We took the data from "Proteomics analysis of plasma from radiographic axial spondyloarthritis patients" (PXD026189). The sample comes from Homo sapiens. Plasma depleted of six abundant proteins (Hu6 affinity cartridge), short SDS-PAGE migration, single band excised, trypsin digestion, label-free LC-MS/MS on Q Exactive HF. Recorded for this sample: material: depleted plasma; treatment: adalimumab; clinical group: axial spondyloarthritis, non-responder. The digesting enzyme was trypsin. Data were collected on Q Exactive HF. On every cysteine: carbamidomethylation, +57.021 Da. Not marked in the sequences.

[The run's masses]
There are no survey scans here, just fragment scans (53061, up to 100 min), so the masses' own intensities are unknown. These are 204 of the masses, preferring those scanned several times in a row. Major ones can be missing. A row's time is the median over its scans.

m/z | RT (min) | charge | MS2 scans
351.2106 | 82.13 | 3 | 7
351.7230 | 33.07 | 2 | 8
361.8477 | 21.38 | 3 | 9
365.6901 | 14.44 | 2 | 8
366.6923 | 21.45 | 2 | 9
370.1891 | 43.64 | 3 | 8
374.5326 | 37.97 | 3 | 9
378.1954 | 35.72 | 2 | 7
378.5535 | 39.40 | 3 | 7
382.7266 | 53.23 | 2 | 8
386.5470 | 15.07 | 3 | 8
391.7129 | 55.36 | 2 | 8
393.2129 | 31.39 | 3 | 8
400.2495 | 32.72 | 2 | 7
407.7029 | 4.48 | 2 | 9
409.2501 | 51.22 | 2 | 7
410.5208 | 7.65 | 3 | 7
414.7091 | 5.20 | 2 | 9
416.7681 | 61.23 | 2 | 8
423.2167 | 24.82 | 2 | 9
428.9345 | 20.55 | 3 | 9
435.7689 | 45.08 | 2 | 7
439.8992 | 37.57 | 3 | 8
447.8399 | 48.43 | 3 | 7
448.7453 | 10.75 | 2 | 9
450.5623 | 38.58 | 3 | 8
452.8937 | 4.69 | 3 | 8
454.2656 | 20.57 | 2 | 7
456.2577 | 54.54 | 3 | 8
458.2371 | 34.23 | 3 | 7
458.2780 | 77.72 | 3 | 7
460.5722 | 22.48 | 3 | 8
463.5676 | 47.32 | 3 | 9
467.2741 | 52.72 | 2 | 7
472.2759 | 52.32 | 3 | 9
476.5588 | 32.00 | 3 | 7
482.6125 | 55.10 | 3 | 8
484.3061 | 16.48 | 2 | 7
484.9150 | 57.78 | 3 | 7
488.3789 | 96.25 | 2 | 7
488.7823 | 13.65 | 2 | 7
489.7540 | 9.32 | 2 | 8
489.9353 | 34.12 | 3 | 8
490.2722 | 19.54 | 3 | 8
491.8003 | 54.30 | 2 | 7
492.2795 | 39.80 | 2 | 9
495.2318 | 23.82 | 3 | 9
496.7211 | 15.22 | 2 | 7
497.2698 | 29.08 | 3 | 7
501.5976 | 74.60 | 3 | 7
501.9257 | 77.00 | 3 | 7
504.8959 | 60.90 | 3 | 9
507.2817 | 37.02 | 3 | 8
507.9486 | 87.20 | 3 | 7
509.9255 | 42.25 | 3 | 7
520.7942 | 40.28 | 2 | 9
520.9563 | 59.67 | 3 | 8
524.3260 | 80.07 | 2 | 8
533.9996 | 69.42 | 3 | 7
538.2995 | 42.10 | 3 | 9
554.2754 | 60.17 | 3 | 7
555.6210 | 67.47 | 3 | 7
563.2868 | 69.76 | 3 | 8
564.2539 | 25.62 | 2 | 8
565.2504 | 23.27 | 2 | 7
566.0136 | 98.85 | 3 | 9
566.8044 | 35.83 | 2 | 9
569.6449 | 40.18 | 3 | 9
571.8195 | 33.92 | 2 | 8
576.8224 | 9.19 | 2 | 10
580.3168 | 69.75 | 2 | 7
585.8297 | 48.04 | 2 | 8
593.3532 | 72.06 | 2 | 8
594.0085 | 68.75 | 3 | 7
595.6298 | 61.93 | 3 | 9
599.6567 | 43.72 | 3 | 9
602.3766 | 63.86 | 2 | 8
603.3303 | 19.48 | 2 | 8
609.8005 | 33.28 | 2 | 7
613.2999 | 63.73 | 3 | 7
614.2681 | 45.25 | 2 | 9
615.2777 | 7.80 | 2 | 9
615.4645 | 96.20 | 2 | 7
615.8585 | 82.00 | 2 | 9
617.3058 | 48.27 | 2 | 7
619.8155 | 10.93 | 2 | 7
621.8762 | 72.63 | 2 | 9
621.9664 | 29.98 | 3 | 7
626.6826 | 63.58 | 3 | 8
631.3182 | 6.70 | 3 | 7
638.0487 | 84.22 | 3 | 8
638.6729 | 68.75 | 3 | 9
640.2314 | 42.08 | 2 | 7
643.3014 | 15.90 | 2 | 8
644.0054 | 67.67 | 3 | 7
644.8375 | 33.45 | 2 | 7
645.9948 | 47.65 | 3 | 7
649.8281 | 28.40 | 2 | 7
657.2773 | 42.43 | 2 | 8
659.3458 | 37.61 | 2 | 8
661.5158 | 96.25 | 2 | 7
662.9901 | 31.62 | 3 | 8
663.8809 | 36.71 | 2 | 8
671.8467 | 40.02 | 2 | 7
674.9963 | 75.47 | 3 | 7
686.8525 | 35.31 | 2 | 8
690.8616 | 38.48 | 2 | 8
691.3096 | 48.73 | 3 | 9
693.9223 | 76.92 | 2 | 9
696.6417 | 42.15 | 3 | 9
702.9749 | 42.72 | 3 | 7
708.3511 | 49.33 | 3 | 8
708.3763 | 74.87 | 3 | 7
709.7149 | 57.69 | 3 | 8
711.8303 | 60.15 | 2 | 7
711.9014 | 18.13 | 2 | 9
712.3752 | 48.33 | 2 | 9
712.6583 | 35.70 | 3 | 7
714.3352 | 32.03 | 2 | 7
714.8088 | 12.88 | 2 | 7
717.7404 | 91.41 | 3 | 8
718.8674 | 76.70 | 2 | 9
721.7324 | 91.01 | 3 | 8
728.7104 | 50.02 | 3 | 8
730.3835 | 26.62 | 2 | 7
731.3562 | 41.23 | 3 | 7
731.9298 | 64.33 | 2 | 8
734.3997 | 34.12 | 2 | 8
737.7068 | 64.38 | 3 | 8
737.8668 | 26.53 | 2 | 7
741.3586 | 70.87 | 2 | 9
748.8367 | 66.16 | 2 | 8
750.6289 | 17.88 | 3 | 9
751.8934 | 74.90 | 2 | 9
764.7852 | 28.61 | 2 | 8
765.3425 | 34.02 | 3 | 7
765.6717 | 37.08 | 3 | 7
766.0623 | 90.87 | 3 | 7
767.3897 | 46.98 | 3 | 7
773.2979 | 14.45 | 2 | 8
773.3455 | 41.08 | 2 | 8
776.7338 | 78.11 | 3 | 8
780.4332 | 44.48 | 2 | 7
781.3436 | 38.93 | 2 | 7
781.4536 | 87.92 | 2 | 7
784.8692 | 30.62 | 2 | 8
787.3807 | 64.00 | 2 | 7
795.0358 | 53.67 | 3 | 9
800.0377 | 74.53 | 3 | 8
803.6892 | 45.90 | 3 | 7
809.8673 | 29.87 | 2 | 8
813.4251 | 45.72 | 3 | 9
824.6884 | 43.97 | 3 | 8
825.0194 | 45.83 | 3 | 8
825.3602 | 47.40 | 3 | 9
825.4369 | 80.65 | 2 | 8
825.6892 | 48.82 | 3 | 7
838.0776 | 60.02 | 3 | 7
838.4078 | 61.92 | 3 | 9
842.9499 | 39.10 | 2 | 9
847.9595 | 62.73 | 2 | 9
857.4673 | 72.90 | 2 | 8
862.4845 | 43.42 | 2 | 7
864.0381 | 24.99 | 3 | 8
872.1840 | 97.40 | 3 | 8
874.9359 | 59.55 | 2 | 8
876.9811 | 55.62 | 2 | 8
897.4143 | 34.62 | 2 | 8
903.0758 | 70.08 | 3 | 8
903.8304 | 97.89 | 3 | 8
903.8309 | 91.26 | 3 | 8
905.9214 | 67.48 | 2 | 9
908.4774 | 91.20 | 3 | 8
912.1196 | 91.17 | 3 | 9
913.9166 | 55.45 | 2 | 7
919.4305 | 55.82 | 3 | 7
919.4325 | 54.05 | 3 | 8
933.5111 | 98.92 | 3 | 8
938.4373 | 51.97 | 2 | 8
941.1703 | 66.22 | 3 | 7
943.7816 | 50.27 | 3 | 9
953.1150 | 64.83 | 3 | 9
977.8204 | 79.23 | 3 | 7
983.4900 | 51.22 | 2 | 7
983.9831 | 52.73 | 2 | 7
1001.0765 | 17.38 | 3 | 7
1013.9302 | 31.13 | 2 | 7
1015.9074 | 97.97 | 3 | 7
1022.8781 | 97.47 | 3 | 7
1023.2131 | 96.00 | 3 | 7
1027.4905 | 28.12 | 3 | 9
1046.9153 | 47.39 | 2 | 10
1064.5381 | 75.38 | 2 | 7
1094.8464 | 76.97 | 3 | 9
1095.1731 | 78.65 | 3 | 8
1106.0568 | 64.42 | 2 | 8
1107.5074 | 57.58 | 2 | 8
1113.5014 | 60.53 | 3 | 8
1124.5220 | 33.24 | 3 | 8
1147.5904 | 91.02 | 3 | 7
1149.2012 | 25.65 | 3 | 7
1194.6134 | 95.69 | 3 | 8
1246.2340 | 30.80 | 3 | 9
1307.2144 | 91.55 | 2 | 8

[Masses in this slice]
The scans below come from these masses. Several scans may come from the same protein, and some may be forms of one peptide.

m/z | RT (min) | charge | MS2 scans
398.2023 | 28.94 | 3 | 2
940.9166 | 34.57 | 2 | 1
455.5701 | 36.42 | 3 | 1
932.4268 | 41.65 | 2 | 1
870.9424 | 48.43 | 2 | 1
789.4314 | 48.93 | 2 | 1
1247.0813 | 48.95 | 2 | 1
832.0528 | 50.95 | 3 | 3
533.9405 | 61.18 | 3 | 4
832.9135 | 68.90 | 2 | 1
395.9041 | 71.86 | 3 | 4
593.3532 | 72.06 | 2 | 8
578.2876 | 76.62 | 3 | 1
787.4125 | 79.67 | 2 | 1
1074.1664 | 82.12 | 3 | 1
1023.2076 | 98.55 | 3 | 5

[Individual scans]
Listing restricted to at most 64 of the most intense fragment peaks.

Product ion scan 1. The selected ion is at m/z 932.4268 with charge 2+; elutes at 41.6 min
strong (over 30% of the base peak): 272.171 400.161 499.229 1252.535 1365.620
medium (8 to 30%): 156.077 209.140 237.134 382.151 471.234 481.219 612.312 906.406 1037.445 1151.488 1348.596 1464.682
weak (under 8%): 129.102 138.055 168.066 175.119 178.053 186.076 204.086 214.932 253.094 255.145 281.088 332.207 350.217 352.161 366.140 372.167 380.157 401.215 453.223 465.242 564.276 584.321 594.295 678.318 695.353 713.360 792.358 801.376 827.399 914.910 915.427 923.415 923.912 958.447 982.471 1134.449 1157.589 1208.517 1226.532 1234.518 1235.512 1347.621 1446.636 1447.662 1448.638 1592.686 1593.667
Suggested sequence: FDHVITNMNNNYEPR
ID confidence: 99%
Ion assignments: 175.119 y1, 209.140 int. HV-CO, 237.134 int. HV, 253.094 int. DH, 255.145 y2-NH3, 272.171 y2, 350.217 int. HVI, 352.161 int. DHV, 372.167 a3, 382.151 b3-H2O, 400.161 b3, 401.215 y3, 465.242 int. DHVI, 471.234 a4, 481.219 b4-H2O, 499.229 b4, 564.276 y4, 584.321 a5, 612.312 b5, 678.318 y5, 695.353 b6-H2O, 713.360 b6, 792.358 y6, 801.376 y13²⁺, 827.399 b7, 906.406 y7, 923.415 precursor-H2O²⁺, 923.912 precursor-NH3²⁺, 958.447 b8, 1037.445 y8, 1151.488 y9, 1234.518 y10-H2O, 1235.512 y10-NH3, 1252.535 y10, 1348.596 y11-NH3, 1365.620 y11, 1447.662 y12-NH3, 1464.682 y12, 1592.686 b13

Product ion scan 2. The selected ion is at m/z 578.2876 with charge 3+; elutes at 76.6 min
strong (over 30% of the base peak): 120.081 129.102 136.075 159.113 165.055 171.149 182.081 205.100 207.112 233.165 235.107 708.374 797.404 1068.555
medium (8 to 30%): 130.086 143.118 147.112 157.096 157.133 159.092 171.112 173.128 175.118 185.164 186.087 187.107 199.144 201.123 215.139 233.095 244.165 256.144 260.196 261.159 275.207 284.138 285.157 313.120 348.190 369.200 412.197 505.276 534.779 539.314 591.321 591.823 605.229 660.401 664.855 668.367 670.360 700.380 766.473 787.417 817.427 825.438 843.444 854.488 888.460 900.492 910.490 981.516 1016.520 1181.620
Suggested sequence: LGN[Deamidated]FPWQAFTSIHGR via the M+1 peak
ID confidence: 50%
Could also be: LGN[Deamidated]FPWQ[Deamidated]AFTSIHGR (confidence 10%)
The 1 Da shift has two readings: isotope or deamidation.
Ion assignments (top candidate): 120.081 immonium F, 143.118 a2, 159.092 immonium W, 171.112 b2, 175.118 y1, 285.157 y5²⁺, 369.200 y3, 670.360 y6, 817.427 y7, 888.460 y8, 1016.520 y9

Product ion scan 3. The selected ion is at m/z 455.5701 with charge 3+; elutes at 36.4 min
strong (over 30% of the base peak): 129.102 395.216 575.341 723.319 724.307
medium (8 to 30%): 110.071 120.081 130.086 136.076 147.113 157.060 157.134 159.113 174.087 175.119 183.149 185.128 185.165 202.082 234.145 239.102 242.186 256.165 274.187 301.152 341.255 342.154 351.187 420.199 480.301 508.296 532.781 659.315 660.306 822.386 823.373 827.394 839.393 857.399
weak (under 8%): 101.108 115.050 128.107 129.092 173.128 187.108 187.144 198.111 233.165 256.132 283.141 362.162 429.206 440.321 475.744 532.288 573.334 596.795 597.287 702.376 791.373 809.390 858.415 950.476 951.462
Suggested sequence: NSVIKVPM[Oxidation]MNSK via the M+1 peak
ID confidence: 60%
Could also be: NSVIKVPMM[Oxidation]N[Deamidated]SK (confidence 5%); NSVIKVPM[Oxidation]MN[Deamidated]SK (confidence 5%)
Ion assignments (top candidate): 101.108 immonium K, 129.102 y1-H2O, 130.086 y1-NH3, 147.113 y1, 174.087 a2, 202.082 b2, 234.145 y2, 283.141 b3-H2O, 301.152 b3, 341.255 int. VIK, 362.162 y6²⁺, 440.321 int. VIKV, 475.744 y8²⁺, 532.288 y9²⁺, 659.315 y6-CH4SO, 723.319 y6, 822.386 y7, 950.476 y8

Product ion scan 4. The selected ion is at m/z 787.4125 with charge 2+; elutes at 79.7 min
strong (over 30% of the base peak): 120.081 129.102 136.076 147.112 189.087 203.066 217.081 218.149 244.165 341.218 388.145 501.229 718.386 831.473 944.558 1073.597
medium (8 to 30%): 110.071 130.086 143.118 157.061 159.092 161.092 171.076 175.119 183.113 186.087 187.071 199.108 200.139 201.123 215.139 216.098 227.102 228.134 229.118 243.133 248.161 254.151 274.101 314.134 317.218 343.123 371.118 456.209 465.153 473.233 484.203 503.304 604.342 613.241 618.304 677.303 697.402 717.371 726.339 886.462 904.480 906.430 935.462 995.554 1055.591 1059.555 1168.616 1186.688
Suggested sequence: SDANLELINTWVAK
ID confidence: 99%
Ion assignments: 129.102 y1-H2O, 130.086 y1-NH3, 147.112 y1, 159.092 immonium W, 186.087 int. AN, 187.071 int. DA, 200.139 y2-H2O, 201.123 y2-NH3, 203.066 b2, 215.139 int. LE-CO, 216.098 int. NT, 218.149 y2, 228.134 int. NL, 243.133 int. LE, 274.101 b3, 317.218 y3, 341.218 int. LIN, 371.118 b4-NH3, 388.145 b4, 473.233 a5, 484.203 b5-NH3, 501.229 b5, 604.342 y5, 613.241 b6-NH3, 718.386 y6, 831.473 y7, 944.558 y8, 1055.591 y9-H2O, 1073.597 y9, 1186.688 y10

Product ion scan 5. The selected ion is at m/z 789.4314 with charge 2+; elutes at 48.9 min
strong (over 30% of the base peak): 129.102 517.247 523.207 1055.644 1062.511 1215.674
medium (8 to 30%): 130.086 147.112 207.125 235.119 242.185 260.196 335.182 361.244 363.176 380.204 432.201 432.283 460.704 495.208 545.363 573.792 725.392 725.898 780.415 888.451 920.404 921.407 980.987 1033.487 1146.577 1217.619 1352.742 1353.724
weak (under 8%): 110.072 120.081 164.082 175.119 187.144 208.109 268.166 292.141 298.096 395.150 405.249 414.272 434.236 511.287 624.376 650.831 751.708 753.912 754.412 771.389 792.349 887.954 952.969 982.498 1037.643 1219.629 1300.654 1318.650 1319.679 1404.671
Suggested sequence: AGPHCPTAQLIATLK
ID confidence: 90%
Ion assignments: 110.072 immonium H, 129.102 y1-H2O, 130.086 y1-NH3, 147.112 y1, 207.125 int. PH-CO, 208.109 b3-H2O, 235.119 int. PH, 242.185 y2-H2O, 260.196 y2, 292.141 int. GPH, 298.096 int. HC, 335.182 a4, 361.244 y3, 363.176 b4, 395.150 int. PHC, 414.272 y4-H2O, 432.283 y4, 460.704 b9²⁺, 511.287 int. PTAQL, 517.247 b10²⁺, 523.207 b5, 545.363 y5, 573.792 b11²⁺, 650.831 b13-H2O²⁺, 725.392 y13²⁺, 725.898 y13²⁺ 13C, 753.912 y14²⁺, 754.412 y14²⁺ 13C, 780.415 precursor-H2O²⁺, 792.349 b8, 920.404 b9, 1033.487 b10, 1037.643 y10-H2O, 1055.644 y10, 1146.577 b11, 1215.674 y11, 1217.619 b12, 1300.654 b13-H2O, 1318.650 b13, 1352.742 y12

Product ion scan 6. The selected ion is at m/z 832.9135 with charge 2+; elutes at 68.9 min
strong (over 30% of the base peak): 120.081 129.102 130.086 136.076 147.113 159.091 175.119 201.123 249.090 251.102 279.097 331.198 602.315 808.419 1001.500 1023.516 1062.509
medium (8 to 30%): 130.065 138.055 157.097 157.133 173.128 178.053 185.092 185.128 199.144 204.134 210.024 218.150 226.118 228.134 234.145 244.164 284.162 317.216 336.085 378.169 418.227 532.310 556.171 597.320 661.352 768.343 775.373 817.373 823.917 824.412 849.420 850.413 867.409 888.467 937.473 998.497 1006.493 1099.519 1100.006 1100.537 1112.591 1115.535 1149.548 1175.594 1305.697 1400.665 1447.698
Suggested sequence: TM[Oxidation]LQIGVMPM[Oxidation]LNER
ID confidence: 85%
Ion assignments: 175.119 y1, 185.092 b2-CH4SO, 249.090 b2, 775.373 y6, 1062.509 y9, 1175.594 y10

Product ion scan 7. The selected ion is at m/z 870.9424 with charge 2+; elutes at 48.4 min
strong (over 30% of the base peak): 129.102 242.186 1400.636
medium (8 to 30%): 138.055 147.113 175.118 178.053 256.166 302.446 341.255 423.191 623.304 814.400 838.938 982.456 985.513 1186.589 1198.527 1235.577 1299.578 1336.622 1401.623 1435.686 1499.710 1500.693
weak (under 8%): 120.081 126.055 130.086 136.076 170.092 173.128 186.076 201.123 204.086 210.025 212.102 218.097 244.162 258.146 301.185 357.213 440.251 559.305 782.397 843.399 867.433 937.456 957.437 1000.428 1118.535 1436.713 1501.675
Suggested sequence: IKVTTSQ[Deamidated]DMLSIM[Oxidation]EK
ID confidence: 98%
Ion assignments: 129.102 y1-H2O, 130.086 y1-NH3, 147.113 y1, 242.186 b2, 258.146 y2-H2O, 341.255 b3, 423.191 y3, 559.305 y5-CH4SO, 623.304 y5, 782.397 y14-CH4SO²⁺, 814.400 y14²⁺, 838.938 precursor-CH4SO²⁺, 867.433 y7, 982.456 y8, 1198.527 y10, 1235.577 y11-CH4SO, 1299.578 y11, 1336.622 y12-CH4SO, 1400.636 y12, 1499.710 y13

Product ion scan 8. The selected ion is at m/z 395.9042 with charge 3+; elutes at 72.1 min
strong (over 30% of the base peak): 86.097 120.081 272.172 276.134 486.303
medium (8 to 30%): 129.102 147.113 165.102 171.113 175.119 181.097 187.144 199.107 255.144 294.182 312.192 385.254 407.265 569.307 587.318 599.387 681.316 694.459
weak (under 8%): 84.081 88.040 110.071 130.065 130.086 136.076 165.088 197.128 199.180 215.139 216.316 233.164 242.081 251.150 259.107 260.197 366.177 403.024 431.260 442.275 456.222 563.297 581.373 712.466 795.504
Suggested sequence: FQPTLLTLPR
ID confidence: 99%
Ion assignments: 86.097 immonium L/I, 120.081 immonium F, 171.113 int. PT-CO, 175.119 y1, 181.097 int. PT-H2O, 187.144 int. TL-CO, 197.128 int. TL-H2O, 199.107 int. PT, 215.139 int. TL, 255.144 y2-NH3, 259.107 b2-NH3, 272.172 y2, 276.134 b2, 294.182 int. PTL-H2O, 312.192 int. PTL, 385.254 y3, 407.265 y7²⁺, 456.222 b4-H2O, 486.303 y4, 569.307 b5-H2O, 581.373 y5-H2O, 587.318 b5, 599.387 y5, 694.459 y6-H2O, 712.466 y6, 795.504 y7-H2O

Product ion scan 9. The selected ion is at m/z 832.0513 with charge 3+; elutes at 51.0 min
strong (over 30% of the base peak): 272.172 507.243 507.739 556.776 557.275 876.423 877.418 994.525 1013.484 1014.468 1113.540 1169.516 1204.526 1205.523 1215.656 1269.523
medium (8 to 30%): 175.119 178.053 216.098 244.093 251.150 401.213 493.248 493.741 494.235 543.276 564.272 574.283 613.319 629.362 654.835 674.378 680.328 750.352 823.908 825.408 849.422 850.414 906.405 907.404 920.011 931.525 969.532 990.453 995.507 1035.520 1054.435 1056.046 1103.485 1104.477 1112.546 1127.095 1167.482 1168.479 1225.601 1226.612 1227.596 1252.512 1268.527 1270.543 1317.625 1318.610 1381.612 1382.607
Suggested sequence: DQTIRFDHVITN[Deamidated]M[Oxidation]NNNYEPR
ID confidence: 35%
Could also be: DQTIRFDHVITNM[Oxidation]NNN[Deamidated]YEPR (confidence 30%); DQTIRFDHVITNM[Oxidation]NN[Deamidated]NYEPR (confidence 10%); DQTIRFDHVITNM[Oxidation]N[Deamidated]NNYEPR (confidence 10%)
Localization is not certain.
Ion assignments (top candidate): 175.119 y1, 216.098 a2, 244.093 b2, 272.172 y2, 401.213 y3, 507.243 b8²⁺, 556.776 b9²⁺, 557.275 b9²⁺ 13C, 564.272 y4, 613.319 b10²⁺, 654.835 b11-H2O²⁺, 876.423 b7, 906.405 y7, 1013.484 b8, 1103.485 b18-NH3²⁺, 1104.477 y9-CH4SO, 1112.546 b9, 1168.479 y9, 1205.523 y10-CH4SO, 1269.523 y10, 1318.610 y11-CH4SO, 1382.607 y11

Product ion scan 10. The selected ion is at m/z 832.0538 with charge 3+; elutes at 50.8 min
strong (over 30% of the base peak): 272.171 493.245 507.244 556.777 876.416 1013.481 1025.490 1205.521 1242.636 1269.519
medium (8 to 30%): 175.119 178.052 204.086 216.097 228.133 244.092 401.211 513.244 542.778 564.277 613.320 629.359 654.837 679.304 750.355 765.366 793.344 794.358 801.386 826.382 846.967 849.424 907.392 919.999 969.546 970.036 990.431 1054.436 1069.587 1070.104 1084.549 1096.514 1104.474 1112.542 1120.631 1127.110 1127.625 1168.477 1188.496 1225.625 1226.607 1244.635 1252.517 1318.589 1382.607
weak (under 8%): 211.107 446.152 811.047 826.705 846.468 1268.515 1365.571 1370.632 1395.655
Compared with scan 1, the neutral mass is about 630.30 Da heavier. Recurring here: scan 1's y1, y2, y3 and y4.
Suggested sequence: DQTIRFDHVITNM[Oxidation]NNN[Deamidated]YEPR
ID confidence: 98%
Ion assignments: 175.119 y1, 216.097 a2, 244.092 b2, 272.171 y2, 401.211 y3, 507.244 b8²⁺, 556.777 b9²⁺, 564.277 y4, 613.320 b10²⁺, 654.837 b11-H2O²⁺, 679.304 y5, 793.344 y6, 826.382 precursor-NH3³⁺, 876.416 b7, 907.392 y7, 990.431 y8-CH4SO, 1013.481 b8, 1054.436 y8, 1084.549 a9, 1104.474 y9-CH4SO, 1112.542 b9, 1168.477 y9, 1205.521 y10-CH4SO, 1225.625 b10, 1269.519 y10, 1365.571 y11-NH3, 1382.607 y11

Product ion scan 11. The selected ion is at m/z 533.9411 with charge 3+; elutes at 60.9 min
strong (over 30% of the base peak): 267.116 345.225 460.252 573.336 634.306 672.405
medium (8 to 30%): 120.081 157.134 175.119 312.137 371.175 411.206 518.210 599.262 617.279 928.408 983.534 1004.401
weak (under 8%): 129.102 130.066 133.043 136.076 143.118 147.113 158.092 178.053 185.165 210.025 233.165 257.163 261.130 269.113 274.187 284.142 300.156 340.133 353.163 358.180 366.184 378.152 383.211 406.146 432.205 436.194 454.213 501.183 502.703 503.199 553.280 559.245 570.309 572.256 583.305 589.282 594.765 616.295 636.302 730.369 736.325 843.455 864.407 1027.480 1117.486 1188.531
Suggested sequence: unknown

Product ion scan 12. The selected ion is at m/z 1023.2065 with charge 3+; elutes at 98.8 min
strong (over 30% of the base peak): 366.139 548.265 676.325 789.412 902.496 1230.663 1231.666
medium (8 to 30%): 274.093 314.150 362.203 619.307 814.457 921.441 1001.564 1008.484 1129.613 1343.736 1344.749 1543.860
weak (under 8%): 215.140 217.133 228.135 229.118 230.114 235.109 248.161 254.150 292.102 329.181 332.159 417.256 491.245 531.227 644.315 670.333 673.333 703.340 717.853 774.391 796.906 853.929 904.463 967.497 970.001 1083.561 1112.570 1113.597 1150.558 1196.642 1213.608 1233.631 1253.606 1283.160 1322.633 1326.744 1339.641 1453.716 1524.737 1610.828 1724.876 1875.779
Suggested sequence: no peptide assigned

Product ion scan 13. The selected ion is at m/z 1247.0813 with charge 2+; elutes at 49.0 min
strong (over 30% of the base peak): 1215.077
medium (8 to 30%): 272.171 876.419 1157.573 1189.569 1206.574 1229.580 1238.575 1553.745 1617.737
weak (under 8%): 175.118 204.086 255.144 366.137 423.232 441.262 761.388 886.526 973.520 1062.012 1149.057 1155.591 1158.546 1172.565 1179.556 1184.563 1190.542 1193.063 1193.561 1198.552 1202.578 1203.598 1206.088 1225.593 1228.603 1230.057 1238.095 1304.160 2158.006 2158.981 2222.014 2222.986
Against scan 10, the neutral mass is about 0.99 Da lighter. The peaks in common include that scan's b7, y1 and y2.
Suggested sequence: DQTIRFDHVITNM[Oxidation]NNNYEPR
ID confidence: 90%
Ion assignments: 175.118 y1, 255.144 y2-NH3, 272.171 y2, 761.388 b6, 876.419 b7, 1157.573 y19-CH4SO²⁺, 1189.569 y19²⁺, 1215.077 precursor-CH4SO²⁺, 1238.575 precursor-NH3²⁺, 1553.745 y13-CH4SO, 1617.737 y13

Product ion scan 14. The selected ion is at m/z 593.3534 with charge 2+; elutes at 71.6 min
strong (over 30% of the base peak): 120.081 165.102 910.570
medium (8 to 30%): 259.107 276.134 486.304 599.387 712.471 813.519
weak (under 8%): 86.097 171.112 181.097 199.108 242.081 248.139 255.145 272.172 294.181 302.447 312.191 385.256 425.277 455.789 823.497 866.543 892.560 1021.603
The same neutral mass as scan 8, in a different charge state. The peaks in common include scan 8's b2, y2, y3, y4, y5 and y6.
Suggested sequence: FQPTLLTLPR
ID confidence: 99%
Ion assignments: 86.097 immonium L/I, 120.081 immonium F, 171.112 int. PT-CO, 181.097 int. PT-H2O, 199.108 int. PT, 248.139 a2, 255.145 y2-NH3, 259.107 b2-NH3, 272.172 y2, 276.134 b2, 294.181 int. PTL-H2O, 312.191 int. PTL, 385.256 y3, 425.277 int. PTLL, 455.789 y8²⁺, 486.304 y4, 599.387 y5, 712.471 y6, 813.519 y7, 892.560 y8-H2O, 910.570 y8, 1021.603 y9-NH3

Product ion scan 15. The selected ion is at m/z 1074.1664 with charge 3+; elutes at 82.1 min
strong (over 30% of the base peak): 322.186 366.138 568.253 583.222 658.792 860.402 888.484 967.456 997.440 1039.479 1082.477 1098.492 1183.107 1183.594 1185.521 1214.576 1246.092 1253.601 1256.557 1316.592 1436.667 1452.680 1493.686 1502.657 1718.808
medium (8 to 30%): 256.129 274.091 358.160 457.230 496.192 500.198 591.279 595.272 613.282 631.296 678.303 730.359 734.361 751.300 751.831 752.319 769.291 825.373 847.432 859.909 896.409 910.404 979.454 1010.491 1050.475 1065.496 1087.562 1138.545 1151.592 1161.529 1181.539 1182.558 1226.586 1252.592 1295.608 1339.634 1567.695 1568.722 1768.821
Suggested sequence: SSVDELVGIDYSLM[Oxidation]KDPVASTSNLDMDFR
ID confidence: 90%
Ion assignments: 256.129 b3-H2O, 322.186 y2, 358.160 int. DEL, 457.230 int. VDEL, 500.198 b5-H2O, 568.253 y4, 613.282 b6-H2O, 631.296 b6, 730.359 b7, 910.404 y7, 997.440 y8, 1098.492 y9, 1185.521 y10, 1246.092 y22²⁺, 1256.557 y11, 1295.608 y23²⁺, 1452.680 y13, 1567.695 y14, 1768.821 b16

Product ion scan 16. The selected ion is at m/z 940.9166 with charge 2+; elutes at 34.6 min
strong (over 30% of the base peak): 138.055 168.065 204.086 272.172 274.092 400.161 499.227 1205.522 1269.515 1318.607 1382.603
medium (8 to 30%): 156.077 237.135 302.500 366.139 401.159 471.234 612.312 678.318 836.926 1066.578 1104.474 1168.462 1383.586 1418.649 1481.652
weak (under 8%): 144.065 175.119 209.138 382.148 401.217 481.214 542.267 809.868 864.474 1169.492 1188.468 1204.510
Relative to scan 10, this peptide measures about 613.32 Da lighter. Shared peaks include scan 10's y1, y2, y3, y9, y10 and y11. Shifted by that mass: that scan's b8 to 400.161 (b3 here), b9 to 499.227 (b4 here), b10 to 612.312 (b5 here).
Suggested sequence: FDHVITNM[Oxidation]NN[Deamidated]NYEPR
ID confidence: 55%
Could also be: FDHVITNM[Oxidation]N[Deamidated]NNYEPR (confidence 25%); FDHVITN[Deamidated]M[Oxidation]NNNYEPR (confidence 15%)
Localization is not certain.
Ion assignments (top candidate): 175.119 y1, 209.138 int. HV-CO, 237.135 int. HV, 272.172 y2, 382.148 b3-H2O, 400.161 b3, 401.217 y3, 471.234 a4, 481.214 b4-H2O, 499.227 b4, 612.312 b5, 678.318 y5, 809.868 y13²⁺, 1104.474 y9-CH4SO, 1168.462 y9, 1205.522 y10-CH4SO, 1269.515 y10, 1318.607 y11-CH4SO, 1382.603 y11, 1481.652 y12

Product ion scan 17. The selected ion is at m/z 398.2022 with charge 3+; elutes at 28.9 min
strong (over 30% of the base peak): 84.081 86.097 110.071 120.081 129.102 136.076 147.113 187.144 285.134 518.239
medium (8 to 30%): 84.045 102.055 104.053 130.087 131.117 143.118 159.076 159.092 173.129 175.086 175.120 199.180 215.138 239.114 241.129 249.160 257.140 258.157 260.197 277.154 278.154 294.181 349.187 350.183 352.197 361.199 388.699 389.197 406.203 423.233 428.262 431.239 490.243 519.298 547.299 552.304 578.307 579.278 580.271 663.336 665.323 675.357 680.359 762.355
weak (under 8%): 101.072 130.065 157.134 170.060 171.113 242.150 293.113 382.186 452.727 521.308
Suggested sequence: TRMEPFHFK
ID confidence: 99%
Ion assignments: 84.045 immonium E-H2O, 84.081 immonium K-NH3, 102.055 immonium E, 104.053 immonium M, 110.071 immonium H, 120.081 immonium F, 129.102 y1-H2O, 130.087 y1-NH3, 147.113 y1, 241.129 b2-NH3, 258.157 b2, 277.154 y2-NH3, 294.181 y2, 361.199 a3, 382.186 int. PFH, 389.197 b3, 431.239 y3, 490.243 a4, 518.239 b4, 578.307 y4, 675.357 y5, 762.355 b6

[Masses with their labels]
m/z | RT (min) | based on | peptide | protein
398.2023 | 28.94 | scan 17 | TRMEPFHFK | SERPING1
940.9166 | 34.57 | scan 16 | FDHVITNM[Oxidation]NN[Deamidated]NYEPR (site uncertain) | C1QB
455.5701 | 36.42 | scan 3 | NSVIKVPM[Oxidation]MNSK via the M+1 peak (uncertain) | SERPING1, if the peptide is right
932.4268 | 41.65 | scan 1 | FDHVITNMNNNYEPR | C1QB
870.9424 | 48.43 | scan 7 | IKVTTSQ[Deamidated]DMLSIM[Oxidation]EK | SERPING1
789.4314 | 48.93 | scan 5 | AGPHCPTAQLIATLK | PF4 (or a close relative)
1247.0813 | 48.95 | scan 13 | DQTIRFDHVITNM[Oxidation]NNNYEPR | C1QB
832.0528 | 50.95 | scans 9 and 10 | DQTIRFDHVITNM[Oxidation]NNN[Deamidated]YEPR | C1QB
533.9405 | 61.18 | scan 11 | unknown | -
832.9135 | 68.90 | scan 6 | TM[Oxidation]LQIGVMPM[Oxidation]LNER | PLTP
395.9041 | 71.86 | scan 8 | FQPTLLTLPR | SERPING1
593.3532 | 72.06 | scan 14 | FQPTLLTLPR | SERPING1
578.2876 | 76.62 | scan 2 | LGN[Deamidated]FPWQAFTSIHGR via the M+1 peak (uncertain) | C1RL, if the peptide is right
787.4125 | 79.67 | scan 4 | SDANLELINTWVAK | SERPING1
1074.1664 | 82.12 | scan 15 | SSVDELVGIDYSLM[Oxidation]KDPVASTSNLDMDFR | PLTP
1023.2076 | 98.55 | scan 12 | unknown | -

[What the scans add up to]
- Scans 1, 9, 10, 13 and 16: 2 peptides of Complement C1q subcomponent subunit B (C1QB, P02746). These scans cover residues 137-156 of its 253 residues.
- Scans 4, 7, 8, 14 and 17: 4 peptides of Plasma protease C1 inhibitor (SERPING1, P05155). These scans cover residues 255-268, 308-316 and 391-415 of its 500 residues. Scan 3 may belong here too.
- Scans 6 and 15: 2 peptides of Phospholipid transfer protein (PLTP, P55058). These scans cover residues 207-235 and 416-429 of its 493 residues.